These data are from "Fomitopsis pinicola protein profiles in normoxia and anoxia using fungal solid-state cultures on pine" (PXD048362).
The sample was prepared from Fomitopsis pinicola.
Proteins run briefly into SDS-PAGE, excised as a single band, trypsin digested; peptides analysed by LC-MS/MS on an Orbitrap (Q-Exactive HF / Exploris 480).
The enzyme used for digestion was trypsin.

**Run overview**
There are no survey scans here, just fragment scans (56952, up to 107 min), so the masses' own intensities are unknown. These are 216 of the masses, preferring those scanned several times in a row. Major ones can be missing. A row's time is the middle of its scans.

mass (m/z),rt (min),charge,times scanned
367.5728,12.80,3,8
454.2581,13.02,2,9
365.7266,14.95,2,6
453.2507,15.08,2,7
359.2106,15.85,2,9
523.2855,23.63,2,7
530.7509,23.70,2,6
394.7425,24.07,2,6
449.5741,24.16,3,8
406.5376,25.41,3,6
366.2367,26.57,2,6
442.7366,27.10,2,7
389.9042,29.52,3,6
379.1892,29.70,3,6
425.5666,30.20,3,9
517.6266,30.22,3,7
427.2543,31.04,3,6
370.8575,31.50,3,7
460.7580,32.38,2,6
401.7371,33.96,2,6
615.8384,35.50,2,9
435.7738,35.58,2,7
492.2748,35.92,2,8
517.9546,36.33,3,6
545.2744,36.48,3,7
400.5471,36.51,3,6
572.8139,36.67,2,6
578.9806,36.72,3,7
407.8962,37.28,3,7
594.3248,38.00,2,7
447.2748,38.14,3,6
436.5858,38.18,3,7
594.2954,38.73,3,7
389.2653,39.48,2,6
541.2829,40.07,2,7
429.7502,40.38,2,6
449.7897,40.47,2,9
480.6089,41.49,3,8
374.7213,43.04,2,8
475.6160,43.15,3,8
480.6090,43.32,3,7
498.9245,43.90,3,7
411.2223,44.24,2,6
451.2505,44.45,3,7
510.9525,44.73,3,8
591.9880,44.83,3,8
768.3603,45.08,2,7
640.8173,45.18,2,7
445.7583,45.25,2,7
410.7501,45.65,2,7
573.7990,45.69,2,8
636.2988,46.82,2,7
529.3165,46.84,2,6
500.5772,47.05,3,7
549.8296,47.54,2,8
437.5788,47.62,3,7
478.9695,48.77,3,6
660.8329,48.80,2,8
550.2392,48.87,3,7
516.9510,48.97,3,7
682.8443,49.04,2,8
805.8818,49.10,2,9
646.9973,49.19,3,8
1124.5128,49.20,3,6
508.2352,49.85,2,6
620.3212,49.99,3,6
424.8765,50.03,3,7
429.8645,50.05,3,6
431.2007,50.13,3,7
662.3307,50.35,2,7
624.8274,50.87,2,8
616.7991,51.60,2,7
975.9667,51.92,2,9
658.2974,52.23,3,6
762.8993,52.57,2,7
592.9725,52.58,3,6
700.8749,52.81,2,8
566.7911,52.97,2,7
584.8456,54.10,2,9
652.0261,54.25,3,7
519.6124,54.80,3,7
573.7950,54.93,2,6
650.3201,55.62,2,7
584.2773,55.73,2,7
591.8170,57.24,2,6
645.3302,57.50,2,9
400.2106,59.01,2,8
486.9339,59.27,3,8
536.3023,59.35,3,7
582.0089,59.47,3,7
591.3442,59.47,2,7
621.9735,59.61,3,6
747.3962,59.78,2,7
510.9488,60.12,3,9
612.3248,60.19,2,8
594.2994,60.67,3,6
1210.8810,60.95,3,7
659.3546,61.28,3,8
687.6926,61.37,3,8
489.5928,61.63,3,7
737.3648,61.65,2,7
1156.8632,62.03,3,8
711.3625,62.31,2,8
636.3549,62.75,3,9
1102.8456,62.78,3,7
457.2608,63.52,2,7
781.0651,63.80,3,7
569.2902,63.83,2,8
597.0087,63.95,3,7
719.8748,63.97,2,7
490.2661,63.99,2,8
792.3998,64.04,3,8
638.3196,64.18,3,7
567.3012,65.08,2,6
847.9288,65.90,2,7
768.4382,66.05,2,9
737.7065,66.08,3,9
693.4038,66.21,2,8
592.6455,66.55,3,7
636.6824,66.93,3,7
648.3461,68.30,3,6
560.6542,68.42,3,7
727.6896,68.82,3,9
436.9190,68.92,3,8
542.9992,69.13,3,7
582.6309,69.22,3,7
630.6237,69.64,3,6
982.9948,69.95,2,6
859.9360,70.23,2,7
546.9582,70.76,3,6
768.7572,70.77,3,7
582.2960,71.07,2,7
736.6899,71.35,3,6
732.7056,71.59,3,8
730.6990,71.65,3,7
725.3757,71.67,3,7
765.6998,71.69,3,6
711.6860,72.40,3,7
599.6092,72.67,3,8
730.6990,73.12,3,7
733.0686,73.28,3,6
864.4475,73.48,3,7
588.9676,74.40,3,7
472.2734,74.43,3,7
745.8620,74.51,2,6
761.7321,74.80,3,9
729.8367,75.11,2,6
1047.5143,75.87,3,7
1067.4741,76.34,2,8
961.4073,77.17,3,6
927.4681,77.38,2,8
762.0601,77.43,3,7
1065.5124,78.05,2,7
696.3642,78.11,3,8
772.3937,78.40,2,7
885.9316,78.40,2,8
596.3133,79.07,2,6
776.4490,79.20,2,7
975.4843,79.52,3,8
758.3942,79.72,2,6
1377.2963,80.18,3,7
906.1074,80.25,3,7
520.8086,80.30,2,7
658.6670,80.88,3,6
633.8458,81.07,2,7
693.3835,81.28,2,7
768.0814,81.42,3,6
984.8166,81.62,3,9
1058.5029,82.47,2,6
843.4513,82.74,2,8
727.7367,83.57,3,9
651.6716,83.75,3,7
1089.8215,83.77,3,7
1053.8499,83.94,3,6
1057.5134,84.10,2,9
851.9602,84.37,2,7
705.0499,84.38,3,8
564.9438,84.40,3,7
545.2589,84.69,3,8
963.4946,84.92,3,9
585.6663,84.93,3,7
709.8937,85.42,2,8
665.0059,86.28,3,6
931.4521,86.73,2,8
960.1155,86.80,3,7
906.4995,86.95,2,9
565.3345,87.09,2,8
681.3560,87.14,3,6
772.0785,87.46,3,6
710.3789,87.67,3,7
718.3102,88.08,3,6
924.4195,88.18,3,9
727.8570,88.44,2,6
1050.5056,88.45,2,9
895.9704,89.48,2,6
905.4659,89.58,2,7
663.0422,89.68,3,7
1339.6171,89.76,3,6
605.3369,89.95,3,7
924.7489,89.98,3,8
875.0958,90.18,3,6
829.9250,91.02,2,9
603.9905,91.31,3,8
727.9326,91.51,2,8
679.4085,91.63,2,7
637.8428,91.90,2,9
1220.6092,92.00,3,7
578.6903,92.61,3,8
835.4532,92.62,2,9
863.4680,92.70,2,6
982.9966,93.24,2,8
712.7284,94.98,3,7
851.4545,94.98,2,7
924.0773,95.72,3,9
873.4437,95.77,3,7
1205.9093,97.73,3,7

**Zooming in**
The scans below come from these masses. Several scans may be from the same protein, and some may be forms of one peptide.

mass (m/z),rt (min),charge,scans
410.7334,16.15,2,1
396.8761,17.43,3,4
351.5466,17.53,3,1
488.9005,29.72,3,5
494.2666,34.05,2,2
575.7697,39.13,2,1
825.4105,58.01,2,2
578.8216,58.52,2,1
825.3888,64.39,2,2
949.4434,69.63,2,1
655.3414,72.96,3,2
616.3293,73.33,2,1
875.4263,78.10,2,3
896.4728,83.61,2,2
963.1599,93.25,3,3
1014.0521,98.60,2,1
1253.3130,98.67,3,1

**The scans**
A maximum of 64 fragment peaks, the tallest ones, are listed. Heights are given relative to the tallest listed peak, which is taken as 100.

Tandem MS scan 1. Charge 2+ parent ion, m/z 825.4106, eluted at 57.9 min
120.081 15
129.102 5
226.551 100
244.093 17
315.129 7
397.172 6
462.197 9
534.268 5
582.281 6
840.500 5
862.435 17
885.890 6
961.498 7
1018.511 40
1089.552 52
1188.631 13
Best candidate: FANEVAGVEELGTTGR, strong
Marked peaks:
120.081 15 immonium F
129.102 5 ?
226.551 100 ?
244.093 17 internal NE
315.129 7 internal ANE
397.172 6 ?
462.197 9 b4
534.268 5 ?
582.281 6 ?
840.500 5 ?
862.435 17 y8
885.890 6 ?
961.498 7 y9
1018.511 40 y10
1089.552 52 y11
1188.631 13 y12

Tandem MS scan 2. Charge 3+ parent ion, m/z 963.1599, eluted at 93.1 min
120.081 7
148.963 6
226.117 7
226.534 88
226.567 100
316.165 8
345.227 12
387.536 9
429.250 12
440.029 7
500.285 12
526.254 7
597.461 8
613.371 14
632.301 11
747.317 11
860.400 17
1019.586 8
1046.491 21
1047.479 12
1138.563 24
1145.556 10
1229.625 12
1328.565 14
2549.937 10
Best candidate: APFLALPQGDKIQAEYVWIDGDDGLR, strong
Marked peaks:
120.081 7 immonium F
148.963 6 ?
226.117 7 ?
226.534 88 ?
226.567 100 ?
316.165 8 b3
345.227 12 y3
387.536 9 ?
429.250 12 b4
440.029 7 ?
500.285 12 b5
526.254 7 ?
597.461 8 ?
613.371 14 b6
632.301 11 y6
747.317 11 y7
860.400 17 y8
1019.586 8 ?
1046.491 21 y9
1047.479 12 ?
1138.563 24 ?
1145.556 10 y10
1229.625 12 ?
1328.565 14 ?
2549.937 10 ?

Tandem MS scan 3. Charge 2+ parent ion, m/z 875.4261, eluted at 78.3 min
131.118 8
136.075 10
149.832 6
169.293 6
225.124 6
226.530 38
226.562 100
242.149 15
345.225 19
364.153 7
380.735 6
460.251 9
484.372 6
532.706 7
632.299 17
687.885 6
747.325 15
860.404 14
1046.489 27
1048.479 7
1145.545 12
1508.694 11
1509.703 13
Relative to scan 2, the neutral mass is about 1137.62 Da lighter. The peaks in common include scan 2's y3, y6, y7, y8, y9 and y10.
Best candidate: IQAEYVWIDGDDGLR, very strong
Marked peaks:
131.118 8 ?
136.075 10 immonium Y
149.832 6 ?
169.293 6 ?
225.124 6 b2-NH3
226.530 38 ?
226.562 100 ?
242.149 15 b2
345.225 19 y3
364.153 7 ?
380.735 6 ?
460.251 9 y4
484.372 6 ?
532.706 7 ?
632.299 17 y6
687.885 6 ?
747.325 15 y7
860.404 14 y8
1046.489 27 y9
1048.479 7 ?
1145.545 12 y10
1508.694 11 y13
1509.703 13 y13 isotope

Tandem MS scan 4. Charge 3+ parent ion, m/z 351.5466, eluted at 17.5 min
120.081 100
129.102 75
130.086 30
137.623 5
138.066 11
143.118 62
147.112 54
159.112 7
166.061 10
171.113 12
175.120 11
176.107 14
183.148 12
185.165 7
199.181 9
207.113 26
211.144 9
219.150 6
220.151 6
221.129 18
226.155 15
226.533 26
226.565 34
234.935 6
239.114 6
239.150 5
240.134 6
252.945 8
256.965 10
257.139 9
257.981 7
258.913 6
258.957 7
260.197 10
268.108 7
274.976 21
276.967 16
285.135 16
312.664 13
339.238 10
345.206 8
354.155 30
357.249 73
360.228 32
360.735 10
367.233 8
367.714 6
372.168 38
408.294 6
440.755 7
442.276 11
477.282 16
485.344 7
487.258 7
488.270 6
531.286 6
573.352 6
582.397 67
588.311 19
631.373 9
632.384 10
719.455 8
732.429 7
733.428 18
Best candidate: VSFHPKPLK, very strong
Marked peaks:
120.081 100 immonium F
129.102 75 y1-H2O
130.086 30 y1-NH3
137.623 5 ?
138.066 11 ?
143.118 62 ?
147.112 54 y1
159.112 7 a2
166.061 10 ?
171.113 12 ?
175.120 11 ?
176.107 14 ?
183.148 12 ?
185.165 7 ?
199.181 9 ?
207.113 26 ?
211.144 9 ?
219.150 6 ?
220.151 6 ?
221.129 18 ?
226.155 15 ?
226.533 26 ?
226.565 34 ?
234.935 6 ?
239.114 6 ?
239.150 5 ?
240.134 6 ?
252.945 8 ?
256.965 10 ?
257.139 9 ?
257.981 7 ?
258.913 6 ?
258.957 7 ?
260.197 10 y2
268.108 7 ?
274.976 21 ?
276.967 16 ?
285.135 16 ?
312.664 13 ?
339.238 10 y3-H2O
345.206 8 ?
354.155 30 internal SFH-H2O
357.249 73 y3
360.228 32 y6^2
360.735 10 ?
367.233 8 ?
367.714 6 ?
372.168 38 internal SFH
408.294 6 ?
440.755 7 ?
442.276 11 ?
477.282 16 y8^2
485.344 7 y4
487.258 7 ?
488.270 6 ?
531.286 6 ?
573.352 6 ?
582.397 67 y5
588.311 19 ?
631.373 9 ?
632.384 10 ?
719.455 8 y6
732.429 7 ?
733.428 18 ?

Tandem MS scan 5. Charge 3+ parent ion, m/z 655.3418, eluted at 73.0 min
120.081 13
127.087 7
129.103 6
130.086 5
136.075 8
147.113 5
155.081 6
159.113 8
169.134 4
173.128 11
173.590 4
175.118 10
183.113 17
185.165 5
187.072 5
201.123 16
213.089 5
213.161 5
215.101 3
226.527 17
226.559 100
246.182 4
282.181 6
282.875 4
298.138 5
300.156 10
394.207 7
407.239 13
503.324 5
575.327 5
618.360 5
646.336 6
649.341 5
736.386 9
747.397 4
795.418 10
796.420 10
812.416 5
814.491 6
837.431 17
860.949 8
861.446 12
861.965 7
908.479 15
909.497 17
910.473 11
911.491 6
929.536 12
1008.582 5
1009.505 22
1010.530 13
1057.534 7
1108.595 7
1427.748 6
Best candidate: VSGPPVQELFYEDLSKR, very strong
Marked peaks:
120.081 13 immonium F
127.087 7 ?
129.103 6 ?
130.086 5 ?
136.075 8 immonium Y
147.113 5 ?
155.081 6 ?
159.113 8 a2
169.134 4 ?
173.128 11 ?
173.590 4 ?
175.118 10 y1
183.113 17 ?
185.165 5 ?
187.072 5 ?
201.123 16 ?
213.089 5 ?
213.161 5 ?
215.101 3 ?
226.527 17 ?
226.559 100 ?
246.182 4 ?
282.181 6 ?
282.875 4 ?
298.138 5 ?
300.156 10 ?
394.207 7 ?
407.239 13 ?
503.324 5 y4
575.327 5 ?
618.360 5 y5
646.336 6 ?
649.341 5 precursor-H2O^3
736.386 9 ?
747.397 4 y6
795.418 10 ?
796.420 10 ?
812.416 5 y13^2
814.491 6 ?
837.431 17 ?
860.949 8 y14^2
861.446 12 y14^2 isotope
861.965 7 ?
908.479 15 ?
909.497 17 ?
910.473 11 y7
911.491 6 ?
929.536 12 ?
1008.582 5 ?
1009.505 22 ?
1010.530 13 ?
1057.534 7 y8
1108.595 7 ?
1427.748 6 ?

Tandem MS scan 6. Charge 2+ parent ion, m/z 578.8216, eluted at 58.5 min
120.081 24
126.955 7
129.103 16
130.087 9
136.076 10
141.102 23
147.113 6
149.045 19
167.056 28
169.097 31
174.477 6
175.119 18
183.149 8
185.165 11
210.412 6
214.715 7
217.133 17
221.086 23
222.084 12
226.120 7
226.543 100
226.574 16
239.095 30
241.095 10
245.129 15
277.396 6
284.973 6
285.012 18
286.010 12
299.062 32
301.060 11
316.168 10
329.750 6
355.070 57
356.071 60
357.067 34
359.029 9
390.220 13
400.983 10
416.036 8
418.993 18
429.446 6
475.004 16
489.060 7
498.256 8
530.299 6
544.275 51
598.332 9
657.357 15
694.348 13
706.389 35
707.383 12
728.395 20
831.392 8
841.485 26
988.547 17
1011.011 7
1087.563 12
Best candidate: APFLALPQGDK, very strong
Marked peaks:
120.081 24 immonium F
126.955 7 ?
129.103 16 y1-H2O
130.087 9 y1-NH3
136.076 10 ?
141.102 23 a2
147.113 6 y1
149.045 19 ?
167.056 28 ?
169.097 31 b2
174.477 6 ?
175.119 18 ?
183.149 8 ?
185.165 11 ?
210.412 6 ?
214.715 7 ?
217.133 17 ?
221.086 23 ?
222.084 12 ?
226.120 7 ?
226.543 100 ?
226.574 16 ?
239.095 30 ?
241.095 10 ?
245.129 15 ?
277.396 6 ?
284.973 6 ?
285.012 18 ?
286.010 12 ?
299.062 32 ?
301.060 11 ?
316.168 10 b3
329.750 6 ?
355.070 57 ?
356.071 60 ?
357.067 34 ?
359.029 9 ?
390.220 13 ?
400.983 10 ?
416.036 8 ?
418.993 18 ?
429.446 6 ?
475.004 16 ?
489.060 7 ?
498.256 8 ?
530.299 6 ?
544.275 51 y5
598.332 9 ?
657.357 15 y6
694.348 13 ?
706.389 35 ?
707.383 12 ?
728.395 20 y7
831.392 8 ?
841.485 26 y8
988.547 17 y9
1011.011 7 ?
1087.563 12 ?

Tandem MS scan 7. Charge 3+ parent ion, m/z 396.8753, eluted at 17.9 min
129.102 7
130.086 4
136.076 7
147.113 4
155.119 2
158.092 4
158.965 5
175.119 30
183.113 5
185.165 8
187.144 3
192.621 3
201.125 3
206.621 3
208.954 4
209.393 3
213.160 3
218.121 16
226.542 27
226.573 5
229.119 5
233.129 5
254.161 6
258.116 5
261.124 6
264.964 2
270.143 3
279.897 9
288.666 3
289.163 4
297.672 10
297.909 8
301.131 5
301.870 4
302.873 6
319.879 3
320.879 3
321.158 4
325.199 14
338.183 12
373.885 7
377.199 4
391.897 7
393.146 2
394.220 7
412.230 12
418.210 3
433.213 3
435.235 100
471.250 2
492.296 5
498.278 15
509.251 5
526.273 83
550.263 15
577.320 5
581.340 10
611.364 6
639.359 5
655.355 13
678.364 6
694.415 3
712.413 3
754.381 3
Best candidate: RPASNIDPYR, very strong
Marked peaks:
129.102 7 ?
130.086 4 ?
136.076 7 immonium Y
147.113 4 ?
155.119 2 ?
158.092 4 y1-NH3
158.965 5 ?
175.119 30 y1
183.113 5 ?
185.165 8 ?
187.144 3 ?
192.621 3 ?
201.125 3 internal ID-CO
206.621 3 b4^2
208.954 4 ?
209.393 3 ?
213.160 3 ?
218.121 16 y3^2
226.542 27 ?
226.573 5 ?
229.119 5 internal ID
233.129 5 internal PY-CO
254.161 6 b2
258.116 5 ?
261.124 6 internal PY
264.964 2 ?
270.143 3 ?
279.897 9 ?
288.666 3 ?
289.163 4 ?
297.672 10 ?
297.909 8 ?
301.131 5 ?
301.870 4 ?
302.873 6 ?
319.879 3 ?
320.879 3 ?
321.158 4 y2-NH3
325.199 14 b3
338.183 12 y2
373.885 7 ?
377.199 4 ?
391.897 7 ?
393.146 2 ?
394.220 7 b4-H2O
412.230 12 b4
418.210 3 y3-NH3
433.213 3 ?
435.235 100 y3
471.250 2 ?
492.296 5 ?
498.278 15 a5
509.251 5 b5-NH3
526.273 83 b5
550.263 15 y4
577.320 5 ?
581.340 10 ?
611.364 6 a6
639.359 5 b6
655.355 13 ?
678.364 6 ?
694.415 3 ?
712.413 3 ?
754.381 3 b7

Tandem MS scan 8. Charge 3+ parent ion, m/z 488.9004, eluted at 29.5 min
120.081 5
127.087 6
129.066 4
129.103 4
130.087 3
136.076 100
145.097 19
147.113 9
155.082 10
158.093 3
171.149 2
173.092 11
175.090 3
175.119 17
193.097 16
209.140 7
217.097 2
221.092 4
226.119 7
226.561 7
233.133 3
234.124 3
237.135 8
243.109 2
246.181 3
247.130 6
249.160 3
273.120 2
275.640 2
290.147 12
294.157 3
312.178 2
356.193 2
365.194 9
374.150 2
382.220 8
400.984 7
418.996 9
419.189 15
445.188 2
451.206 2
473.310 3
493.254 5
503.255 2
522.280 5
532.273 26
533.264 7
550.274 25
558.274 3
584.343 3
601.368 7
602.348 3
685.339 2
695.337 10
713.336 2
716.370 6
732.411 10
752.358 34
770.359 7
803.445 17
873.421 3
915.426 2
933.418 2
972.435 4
Best candidate: HVGAQGYGYLEDR, very strong
Marked peaks:
120.081 5 ?
127.087 6 ?
129.066 4 internal GA
129.103 4 ?
130.087 3 ?
136.076 100 immonium Y
145.097 19 ?
147.113 9 ?
155.082 10 ?
158.093 3 y1-NH3
171.149 2 ?
173.092 11 ?
175.090 3 ?
175.119 17 y1
193.097 16 internal GY-CO
209.140 7 a2
217.097 2 ?
221.092 4 internal GY
226.119 7 ?
226.561 7 ?
233.133 3 ?
234.124 3 ?
237.135 8 b2
243.109 2 ?
246.181 3 ?
247.130 6 b5^2
249.160 3 ?
273.120 2 y2-NH3
275.640 2 b6^2
290.147 12 y2
294.157 3 b3
312.178 2 ?
356.193 2 internal VGAQ
365.194 9 b4
374.150 2 ?
382.220 8 ?
400.984 7 ?
418.996 9 ?
419.189 15 y3
445.188 2 ?
451.206 2 ?
473.310 3 ?
493.254 5 b5
503.255 2 ?
522.280 5 a6
532.273 26 y4
533.264 7 ?
550.274 25 b6
558.274 3 ?
584.343 3 ?
601.368 7 ?
602.348 3 ?
685.339 2 a7
695.337 10 y5
713.336 2 b7
716.370 6 ?
732.411 10 ?
752.358 34 y6
770.359 7 b8
803.445 17 ?
873.421 3 ?
915.426 2 y7
933.418 2 b9
972.435 4 y8
Further peaks fit a co-eluting peptide: ATAMQNLVK, charge 2, m/z 488.27; its peaks: y1 147.113, b2 173.092, y2 246.181, y4 473.310, y5 601.368, y6 732.411, y7 803.445

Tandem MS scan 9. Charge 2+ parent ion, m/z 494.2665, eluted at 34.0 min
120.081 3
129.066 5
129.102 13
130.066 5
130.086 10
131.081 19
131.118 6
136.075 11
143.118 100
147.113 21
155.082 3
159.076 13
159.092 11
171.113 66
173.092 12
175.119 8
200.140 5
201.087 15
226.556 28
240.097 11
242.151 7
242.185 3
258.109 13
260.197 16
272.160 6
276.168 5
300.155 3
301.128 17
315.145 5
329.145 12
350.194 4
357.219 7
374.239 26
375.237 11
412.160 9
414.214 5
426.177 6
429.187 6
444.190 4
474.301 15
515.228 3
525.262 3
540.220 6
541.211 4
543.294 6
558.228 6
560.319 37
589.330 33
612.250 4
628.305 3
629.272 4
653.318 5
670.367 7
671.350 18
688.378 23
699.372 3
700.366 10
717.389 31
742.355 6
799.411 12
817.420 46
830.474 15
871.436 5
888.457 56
Best candidate: VAEQWNIK, very strong
Marked peaks:
120.081 3 ?
129.066 5 ?
129.102 13 y1-H2O
130.066 5 ?
130.086 10 y1-NH3
131.081 19 ?
131.118 6 ?
136.075 11 ?
143.118 100 a2
147.113 21 y1
155.082 3 ?
159.076 13 ?
159.092 11 immonium W
171.113 66 b2
173.092 12 internal AE-CO
175.119 8 ?
200.140 5 ?
201.087 15 internal AE
226.556 28 ?
240.097 11 internal EQ-H2O
242.151 7 ?
242.185 3 y2-H2O
258.109 13 internal EQ
260.197 16 y2
272.160 6 a3
276.168 5 ?
300.155 3 b3
301.128 17 internal WN
315.145 5 internal QW
329.145 12 internal AEQ
350.194 4 ?
357.219 7 ?
374.239 26 y3
375.237 11 ?
412.160 9 ?
414.214 5 internal WNI
426.177 6 internal EQW-H2O
429.187 6 internal QWN
444.190 4 internal EQW
474.301 15 ?
515.228 3 internal AEQW
525.262 3 ?
540.220 6 ?
541.211 4 ?
543.294 6 y4-NH3
558.228 6 internal EQWN
560.319 37 y4
589.330 33 ?
612.250 4 ?
628.305 3 ?
629.272 4 ?
653.318 5 ?
670.367 7 ?
671.350 18 y5-NH3
688.378 23 y5
699.372 3 ?
700.366 10 ?
717.389 31 ?
742.355 6 ?
799.411 12 y6-H2O
817.420 46 y6
830.474 15 ?
871.436 5 y7-NH3
888.457 56 y7
Further peaks fit a co-eluting peptide: SALQDVVTR, charge 2, m/z 494.77; its peaks: b2 159.076, y1 175.119, y2 276.168, y3 375.237, y4 474.301, y5 589.330, y6 717.389, y7 830.474

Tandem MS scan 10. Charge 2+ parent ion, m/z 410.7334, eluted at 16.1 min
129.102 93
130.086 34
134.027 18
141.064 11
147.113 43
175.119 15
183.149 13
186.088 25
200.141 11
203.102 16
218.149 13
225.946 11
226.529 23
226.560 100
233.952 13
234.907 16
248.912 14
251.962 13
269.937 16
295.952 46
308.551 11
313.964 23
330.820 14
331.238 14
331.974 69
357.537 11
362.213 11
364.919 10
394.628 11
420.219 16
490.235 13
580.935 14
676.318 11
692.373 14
Best candidate: KVM(+15.99)DLAK, very strong
Marked peaks:
129.102 93 y1-H2O
130.086 34 y1-NH3
134.027 18 ?
141.064 11 ?
147.113 43 y1
175.119 15 ?
183.149 13 ?
186.088 25 ?
200.141 11 y2-H2O
203.102 16 ?
218.149 13 y2
225.946 11 ?
226.529 23 ?
226.560 100 ?
233.952 13 ?
234.907 16 ?
248.912 14 ?
251.962 13 ?
269.937 16 ?
295.952 46 ?
308.551 11 ?
313.964 23 ?
330.820 14 ?
331.238 14 y3
331.974 69 ?
357.537 11 ?
362.213 11 ?
364.919 10 ?
394.628 11 ?
420.219 16 ?
490.235 13 b4
580.935 14 ?
676.318 11 ?
692.373 14 y6

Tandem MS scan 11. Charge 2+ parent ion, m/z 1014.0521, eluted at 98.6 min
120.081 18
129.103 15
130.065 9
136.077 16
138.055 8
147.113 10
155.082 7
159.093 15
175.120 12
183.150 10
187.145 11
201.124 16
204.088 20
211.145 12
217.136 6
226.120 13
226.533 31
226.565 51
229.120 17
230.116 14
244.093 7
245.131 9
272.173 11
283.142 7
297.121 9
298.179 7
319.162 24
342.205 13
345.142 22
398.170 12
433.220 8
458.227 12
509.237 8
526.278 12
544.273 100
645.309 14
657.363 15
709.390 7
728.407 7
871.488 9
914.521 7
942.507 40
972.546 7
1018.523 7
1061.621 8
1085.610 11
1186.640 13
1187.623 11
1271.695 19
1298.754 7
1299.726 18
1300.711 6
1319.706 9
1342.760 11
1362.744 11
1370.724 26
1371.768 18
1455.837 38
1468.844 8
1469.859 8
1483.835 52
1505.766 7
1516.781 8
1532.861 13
Relative to scan 6, the neutral mass is about 870.46 Da heavier. Shared peaks include that scan's y1, y5, y6 and y7. Moved by the same mass: scan 6's b3 to 1186.640 (b10 here).
Best candidate: (+42.01)-AYRPDLLAPFLALPQGDK, very strong
Marked peaks:
120.081 18 immonium F
129.103 15 y1-H2O
130.065 9 ?
136.077 16 immonium Y
138.055 8 ?
147.113 10 y1
155.082 7 ?
159.093 15 ?
175.120 12 ?
183.150 10 ?
187.145 11 ?
201.124 16 ?
204.088 20 ?
211.145 12 ?
217.136 6 ?
226.120 13 ?
226.533 31 ?
226.565 51 ?
229.120 17 ?
230.116 14 ?
244.093 7 ?
245.131 9 ?
272.173 11 ?
283.142 7 internal PQG
297.121 9 ?
298.179 7 ?
319.162 24 y3
342.205 13 internal DLL
345.142 22 ?
398.170 12 internal PQGD
433.220 8 b3
458.227 12 ?
509.237 8 ?
526.278 12 ?
544.273 100 y5
645.309 14 b5
657.363 15 y6
709.390 7 ?
728.407 7 y7
871.488 9 ?
914.521 7 ?
942.507 40 b8
972.546 7 ?
1018.523 7 ?
1061.621 8 ?
1085.610 11 y10
1186.640 13 b10
1187.623 11 ?
1271.695 19 ?
1298.754 7 ?
1299.726 18 b11
1300.711 6 ?
1319.706 9 ?
1342.760 11 a12
1362.744 11 ?
1370.724 26 b12
1371.768 18 ?
1455.837 38 a13
1468.844 8 ?
1469.859 8 ?
1483.835 52 b13
1505.766 7 ?
1516.781 8 ?
1532.861 13 ?

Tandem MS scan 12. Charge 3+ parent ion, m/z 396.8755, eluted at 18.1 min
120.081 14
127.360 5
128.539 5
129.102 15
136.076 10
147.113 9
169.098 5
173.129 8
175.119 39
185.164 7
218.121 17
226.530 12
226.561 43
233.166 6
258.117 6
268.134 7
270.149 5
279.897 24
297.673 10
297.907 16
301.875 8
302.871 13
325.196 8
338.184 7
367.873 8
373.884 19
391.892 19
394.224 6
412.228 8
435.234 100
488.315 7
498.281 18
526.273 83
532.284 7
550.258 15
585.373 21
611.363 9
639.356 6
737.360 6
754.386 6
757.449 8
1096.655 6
The same precursor as scan 7 and at about the same time. Shared peaks include scan 7's b5, b6, b7, y1, y2, y3, y3^2 and y4.
Best candidate: RPASNIDPYR, very strong
Marked peaks:
120.081 14 ?
127.360 5 ?
128.539 5 ?
129.102 15 ?
136.076 10 immonium Y
147.113 9 ?
169.098 5 internal PA
173.129 8 ?
175.119 39 y1
185.164 7 ?
218.121 17 y3^2
226.530 12 ?
226.561 43 ?
233.166 6 ?
258.117 6 ?
268.134 7 ?
270.149 5 ?
279.897 24 ?
297.673 10 ?
297.907 16 ?
301.875 8 ?
302.871 13 ?
325.196 8 b3
338.184 7 y2
367.873 8 ?
373.884 19 ?
391.892 19 ?
394.224 6 b4-H2O
412.228 8 b4
435.234 100 y3
488.315 7 ?
498.281 18 a5
526.273 83 b5
532.284 7 ?
550.258 15 y4
585.373 21 ?
611.363 9 a6
639.356 6 b6
737.360 6 b7-NH3
754.386 6 b7
757.449 8 ?
1096.655 6 ?

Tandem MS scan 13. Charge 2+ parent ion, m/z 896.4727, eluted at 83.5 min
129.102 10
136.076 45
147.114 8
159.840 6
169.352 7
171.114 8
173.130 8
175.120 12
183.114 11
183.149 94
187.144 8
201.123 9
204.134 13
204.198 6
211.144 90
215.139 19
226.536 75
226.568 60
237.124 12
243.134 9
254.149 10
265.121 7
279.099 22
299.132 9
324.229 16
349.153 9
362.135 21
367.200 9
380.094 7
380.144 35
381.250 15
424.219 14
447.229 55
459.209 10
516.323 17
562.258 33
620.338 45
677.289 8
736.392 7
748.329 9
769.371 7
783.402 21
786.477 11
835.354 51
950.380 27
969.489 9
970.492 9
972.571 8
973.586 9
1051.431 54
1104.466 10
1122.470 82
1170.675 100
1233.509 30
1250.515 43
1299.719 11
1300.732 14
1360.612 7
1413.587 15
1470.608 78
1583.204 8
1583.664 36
Best candidate: YDTLEPTSVDVALAGLK, strong
Marked peaks:
129.102 10 y1-H2O
136.076 45 immonium Y
147.114 8 y1
159.840 6 ?
169.352 7 ?
171.114 8 ?
173.130 8 ?
175.120 12 ?
183.114 11 ?
183.149 94 ?
187.144 8 ?
201.123 9 ?
204.134 13 ?
204.198 6 ?
211.144 90 ?
215.139 19 ?
226.536 75 ?
226.568 60 ?
237.124 12 ?
243.134 9 ?
254.149 10 ?
265.121 7 ?
279.099 22 b2
299.132 9 ?
324.229 16 ?
349.153 9 ?
362.135 21 b3-H2O
367.200 9 ?
380.094 7 ?
380.144 35 b3
381.250 15 ?
424.219 14 ?
447.229 55 ?
459.209 10 ?
516.323 17 ?
562.258 33 ?
620.338 45 ?
677.289 8 ?
736.392 7 ?
748.329 9 ?
769.371 7 ?
783.402 21 ?
786.477 11 y8
835.354 51 ?
950.380 27 ?
969.489 9 ?
970.492 9 ?
972.571 8 y10
973.586 9 ?
1051.431 54 ?
1104.466 10 ?
1122.470 82 ?
1170.675 100 y12
1233.509 30 ?
1250.515 43 ?
1299.719 11 y13
1300.732 14 y13 isotope
1360.612 7 ?
1413.587 15 ?
1470.608 78 ?
1583.204 8 ?
1583.664 36 ?
Further peaks fit a co-eluting peptide: LSAGTYDLWYPVGYGK, charge 2, m/z 895.44; its peaks: b2 201.123, y2 204.134, y3 367.200, y4 424.219, y6 620.338, y7 783.402, y8 969.489

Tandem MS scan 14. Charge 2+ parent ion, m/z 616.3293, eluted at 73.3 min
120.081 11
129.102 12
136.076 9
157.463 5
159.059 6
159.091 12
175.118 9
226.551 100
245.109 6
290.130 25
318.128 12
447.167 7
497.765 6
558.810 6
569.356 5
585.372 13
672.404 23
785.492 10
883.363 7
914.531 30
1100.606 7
Best candidate: MWEISPTLVR, very strong
Marked peaks:
120.081 11 ?
129.102 12 ?
136.076 9 ?
157.463 5 ?
159.059 6 ?
159.091 12 immonium W
175.118 9 y1
226.551 100 ?
245.109 6 ?
290.130 25 a2
318.128 12 b2
447.167 7 b3
497.765 6 ?
558.810 6 ?
569.356 5 ?
585.372 13 y5
672.404 23 y6
785.492 10 y7
883.363 7 ?
914.531 30 y8
1100.606 7 y9

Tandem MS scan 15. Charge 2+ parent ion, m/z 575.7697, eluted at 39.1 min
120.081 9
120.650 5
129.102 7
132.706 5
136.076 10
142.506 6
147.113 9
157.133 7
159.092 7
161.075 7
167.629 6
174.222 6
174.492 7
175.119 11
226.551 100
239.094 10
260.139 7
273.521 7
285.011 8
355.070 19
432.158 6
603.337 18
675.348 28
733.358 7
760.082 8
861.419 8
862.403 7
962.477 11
Best candidate: GMTWVNTEGR, strong
Marked peaks:
120.081 9 ?
120.650 5 ?
129.102 7 ?
132.706 5 ?
136.076 10 ?
142.506 6 ?
147.113 9 ?
157.133 7 ?
159.092 7 immonium W
161.075 7 a2
167.629 6 ?
174.222 6 ?
174.492 7 ?
175.119 11 y1
226.551 100 ?
239.094 10 ?
260.139 7 ?
273.521 7 ?
285.011 8 ?
355.070 19 ?
432.158 6 ?
603.337 18 ?
675.348 28 y6
733.358 7 ?
760.082 8 ?
861.419 8 y7
862.403 7 ?
962.477 11 y8

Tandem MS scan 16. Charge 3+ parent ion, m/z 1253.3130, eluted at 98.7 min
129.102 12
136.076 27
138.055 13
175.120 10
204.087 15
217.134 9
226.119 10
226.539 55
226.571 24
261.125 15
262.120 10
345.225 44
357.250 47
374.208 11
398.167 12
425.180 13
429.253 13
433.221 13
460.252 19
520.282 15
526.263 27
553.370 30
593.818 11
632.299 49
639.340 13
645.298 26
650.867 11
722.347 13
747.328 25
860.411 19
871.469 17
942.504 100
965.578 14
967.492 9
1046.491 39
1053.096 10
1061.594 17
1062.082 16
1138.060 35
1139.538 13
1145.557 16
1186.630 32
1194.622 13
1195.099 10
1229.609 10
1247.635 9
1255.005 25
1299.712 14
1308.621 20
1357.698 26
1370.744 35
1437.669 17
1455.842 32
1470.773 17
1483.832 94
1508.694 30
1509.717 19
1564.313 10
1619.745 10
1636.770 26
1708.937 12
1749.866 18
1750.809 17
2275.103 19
Against scan 11, the neutral mass is about 1730.83 Da heavier. The peaks in common include scan 11's b3, b5, b8, b10, b11, b12 and b13. Moved by the same mass: scan 11's y5 to 2275.103 (y20 here).
Best candidate: (+42.01)-AYRPDLLAPFLALPQGDKIQAEYVWIDGDDGLR, very strong
Marked peaks:
129.102 12 ?
136.076 27 immonium Y
138.055 13 ?
175.120 10 y1
204.087 15 ?
217.134 9 ?
226.119 10 internal PQ
226.539 55 ?
226.571 24 ?
261.125 15 ?
262.120 10 ?
345.225 44 y3
357.250 47 ?
374.208 11 ?
398.167 12 internal PQGD
425.180 13 ?
429.253 13 internal LAPF
433.221 13 b3
460.252 19 y4
520.282 15 b9^2
526.263 27 internal PQGDK
553.370 30 ?
593.818 11 b10^2
632.299 49 y6
639.340 13 ?
645.298 26 b5
650.867 11 ?
722.347 13 ?
747.328 25 y7
860.411 19 y8
871.469 17 b7
942.504 100 b8
965.578 14 ?
967.492 9 ?
1046.491 39 y9
1053.096 10 ?
1061.594 17 b19^2
1062.082 16 ?
1138.060 35 y20^2
1139.538 13 ?
1145.557 16 y10
1186.630 32 b10
1194.622 13 ?
1195.099 10 ?
1229.609 10 ?
1247.635 9 precursor-NH3^3
1255.005 25 ?
1299.712 14 b11
1308.621 20 y11
1357.698 26 ?
1370.744 35 b12
1437.669 17 y12
1455.842 32 a13
1470.773 17 ?
1483.832 94 b13
1508.694 30 y13
1509.717 19 ?
1564.313 10 ?
1619.745 10 y14-NH3
1636.770 26 y14
1708.937 12 b15
1749.866 18 y15
1750.809 17 ?
2275.103 19 y20

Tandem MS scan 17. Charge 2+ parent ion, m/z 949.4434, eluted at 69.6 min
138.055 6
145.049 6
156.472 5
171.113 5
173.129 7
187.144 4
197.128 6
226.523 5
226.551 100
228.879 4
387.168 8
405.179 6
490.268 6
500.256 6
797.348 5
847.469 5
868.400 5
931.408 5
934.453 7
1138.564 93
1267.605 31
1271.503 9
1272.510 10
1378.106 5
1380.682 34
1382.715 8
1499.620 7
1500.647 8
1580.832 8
Best candidate: LTIAEVNC(+57.02)EAYEGLC(+57.02)R, strong
Marked peaks:
138.055 6 ?
145.049 6 ?
156.472 5 ?
171.113 5 ?
173.129 7 ?
187.144 4 a2
197.128 6 b2-H2O
226.523 5 ?
226.551 100 ?
228.879 4 ?
387.168 8 ?
405.179 6 ?
490.268 6 ?
500.256 6 ?
797.348 5 y6
847.469 5 ?
868.400 5 y7
931.408 5 ?
934.453 7 ?
1138.564 93 ?
1267.605 31 ?
1271.503 9 y10
1272.510 10 y10 isotope
1378.106 5 ?
1380.682 34 ?
1382.715 8 ?
1499.620 7 y12
1500.647 8 ?
1580.832 8 ?

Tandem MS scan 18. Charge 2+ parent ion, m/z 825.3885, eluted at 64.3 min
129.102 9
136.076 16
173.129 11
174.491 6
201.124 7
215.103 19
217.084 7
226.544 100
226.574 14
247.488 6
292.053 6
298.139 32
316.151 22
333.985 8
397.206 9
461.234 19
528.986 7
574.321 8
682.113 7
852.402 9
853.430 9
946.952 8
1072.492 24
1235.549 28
Best candidate: VDTVYGYDYLGADAK, very strong
Marked peaks:
129.102 9 y1-H2O
136.076 16 immonium Y
173.129 11 ?
174.491 6 ?
201.124 7 y2-NH3
215.103 19 b2
217.084 7 internal DT
226.544 100 ?
226.574 14 ?
247.488 6 ?
292.053 6 ?
298.139 32 b3-H2O
316.151 22 b3
333.985 8 ?
397.206 9 b4-H2O
461.234 19 y5
528.986 7 ?
574.321 8 y6
682.113 7 ?
852.402 9 y8
853.430 9 ?
946.952 8 ?
1072.492 24 y10
1235.549 28 y11

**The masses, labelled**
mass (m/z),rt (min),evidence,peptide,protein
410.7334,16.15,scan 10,KVM(+15.99)DLAK,Glutamine synthetase (S8G067)
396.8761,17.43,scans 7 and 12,RPASNIDPYR,Glutamine synthetase (S8G067)
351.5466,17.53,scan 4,VSFHPKPLK,Glutamine synthetase (S8G067)
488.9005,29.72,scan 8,HVGAQGYGYLEDR,Glutamine synthetase (S8G067)
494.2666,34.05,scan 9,VAEQWNIK,Glutamine synthetase (S8G067)
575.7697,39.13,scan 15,GMTWVNTEGR,"NADH-ubiquinone oxidoreductase 78 kDa subunit, mitochondrial (S8F480)"
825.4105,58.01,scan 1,FANEVAGVEELGTTGR,"NADH-ubiquinone oxidoreductase 78 kDa subunit, mitochondrial (S8F480)"
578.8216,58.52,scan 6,APFLALPQGDK,Glutamine synthetase (S8G067)
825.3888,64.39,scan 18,VDTVYGYDYLGADAK,"NADH-ubiquinone oxidoreductase 78 kDa subunit, mitochondrial (S8F480)"
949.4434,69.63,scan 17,LTIAEVNC(+57.02)EAYEGLC(+57.02)R,Thioredoxin domain-containing protein (S8F888)
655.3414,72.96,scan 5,VSGPPVQELFYEDLSKR,Thioredoxin domain-containing protein (S8F888)
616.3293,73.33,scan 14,MWEISPTLVR,"NADH-ubiquinone oxidoreductase 78 kDa subunit, mitochondrial (S8F480)"
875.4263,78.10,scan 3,IQAEYVWIDGDDGLR,Glutamine synthetase (S8G067)
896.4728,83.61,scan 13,YDTLEPTSVDVALAGLK,"NADH-ubiquinone oxidoreductase 78 kDa subunit, mitochondrial (S8F480)"
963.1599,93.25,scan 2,APFLALPQGDKIQAEYVWIDGDDGLR,Glutamine synthetase (S8G067)
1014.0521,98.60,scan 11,(+42.01)-AYRPDLLAPFLALPQGDK,Glutamine synthetase (S8G067)
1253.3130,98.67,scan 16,(+42.01)-AYRPDLLAPFLALPQGDKIQAEYVWIDGDDGLR,Glutamine synthetase (S8G067)

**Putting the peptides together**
- Scans 1, 13, 14, 15 and 18: 5 peptides of NADH-ubiquinone oxidoreductase 78 kDa subunit, mitochondrial (FOMPIDRAFT_161048, S8F480, Fomitopsis schrenkii). These scans cover residues 195-210, 449-463, 602-611 and 655-681 of its 744 residues.
- Scans 2, 3, 4, 6, 7, 8, 9, 10, 11, 12 and 16: 10 peptides of Glutamine synthetase (FOMPIDRAFT_1022323, S8G067, Fomitopsis schrenkii). These scans cover residues 2-34, 112-118, 221-237 and 317-339 of its 353 residues.
- Scans 5 and 17: 2 peptides of Thioredoxin domain-containing protein (FOMPIDRAFT_1033082, S8F888, Fomitopsis schrenkii). These scans cover residues 242-257 and 296-312 of its 600 residues.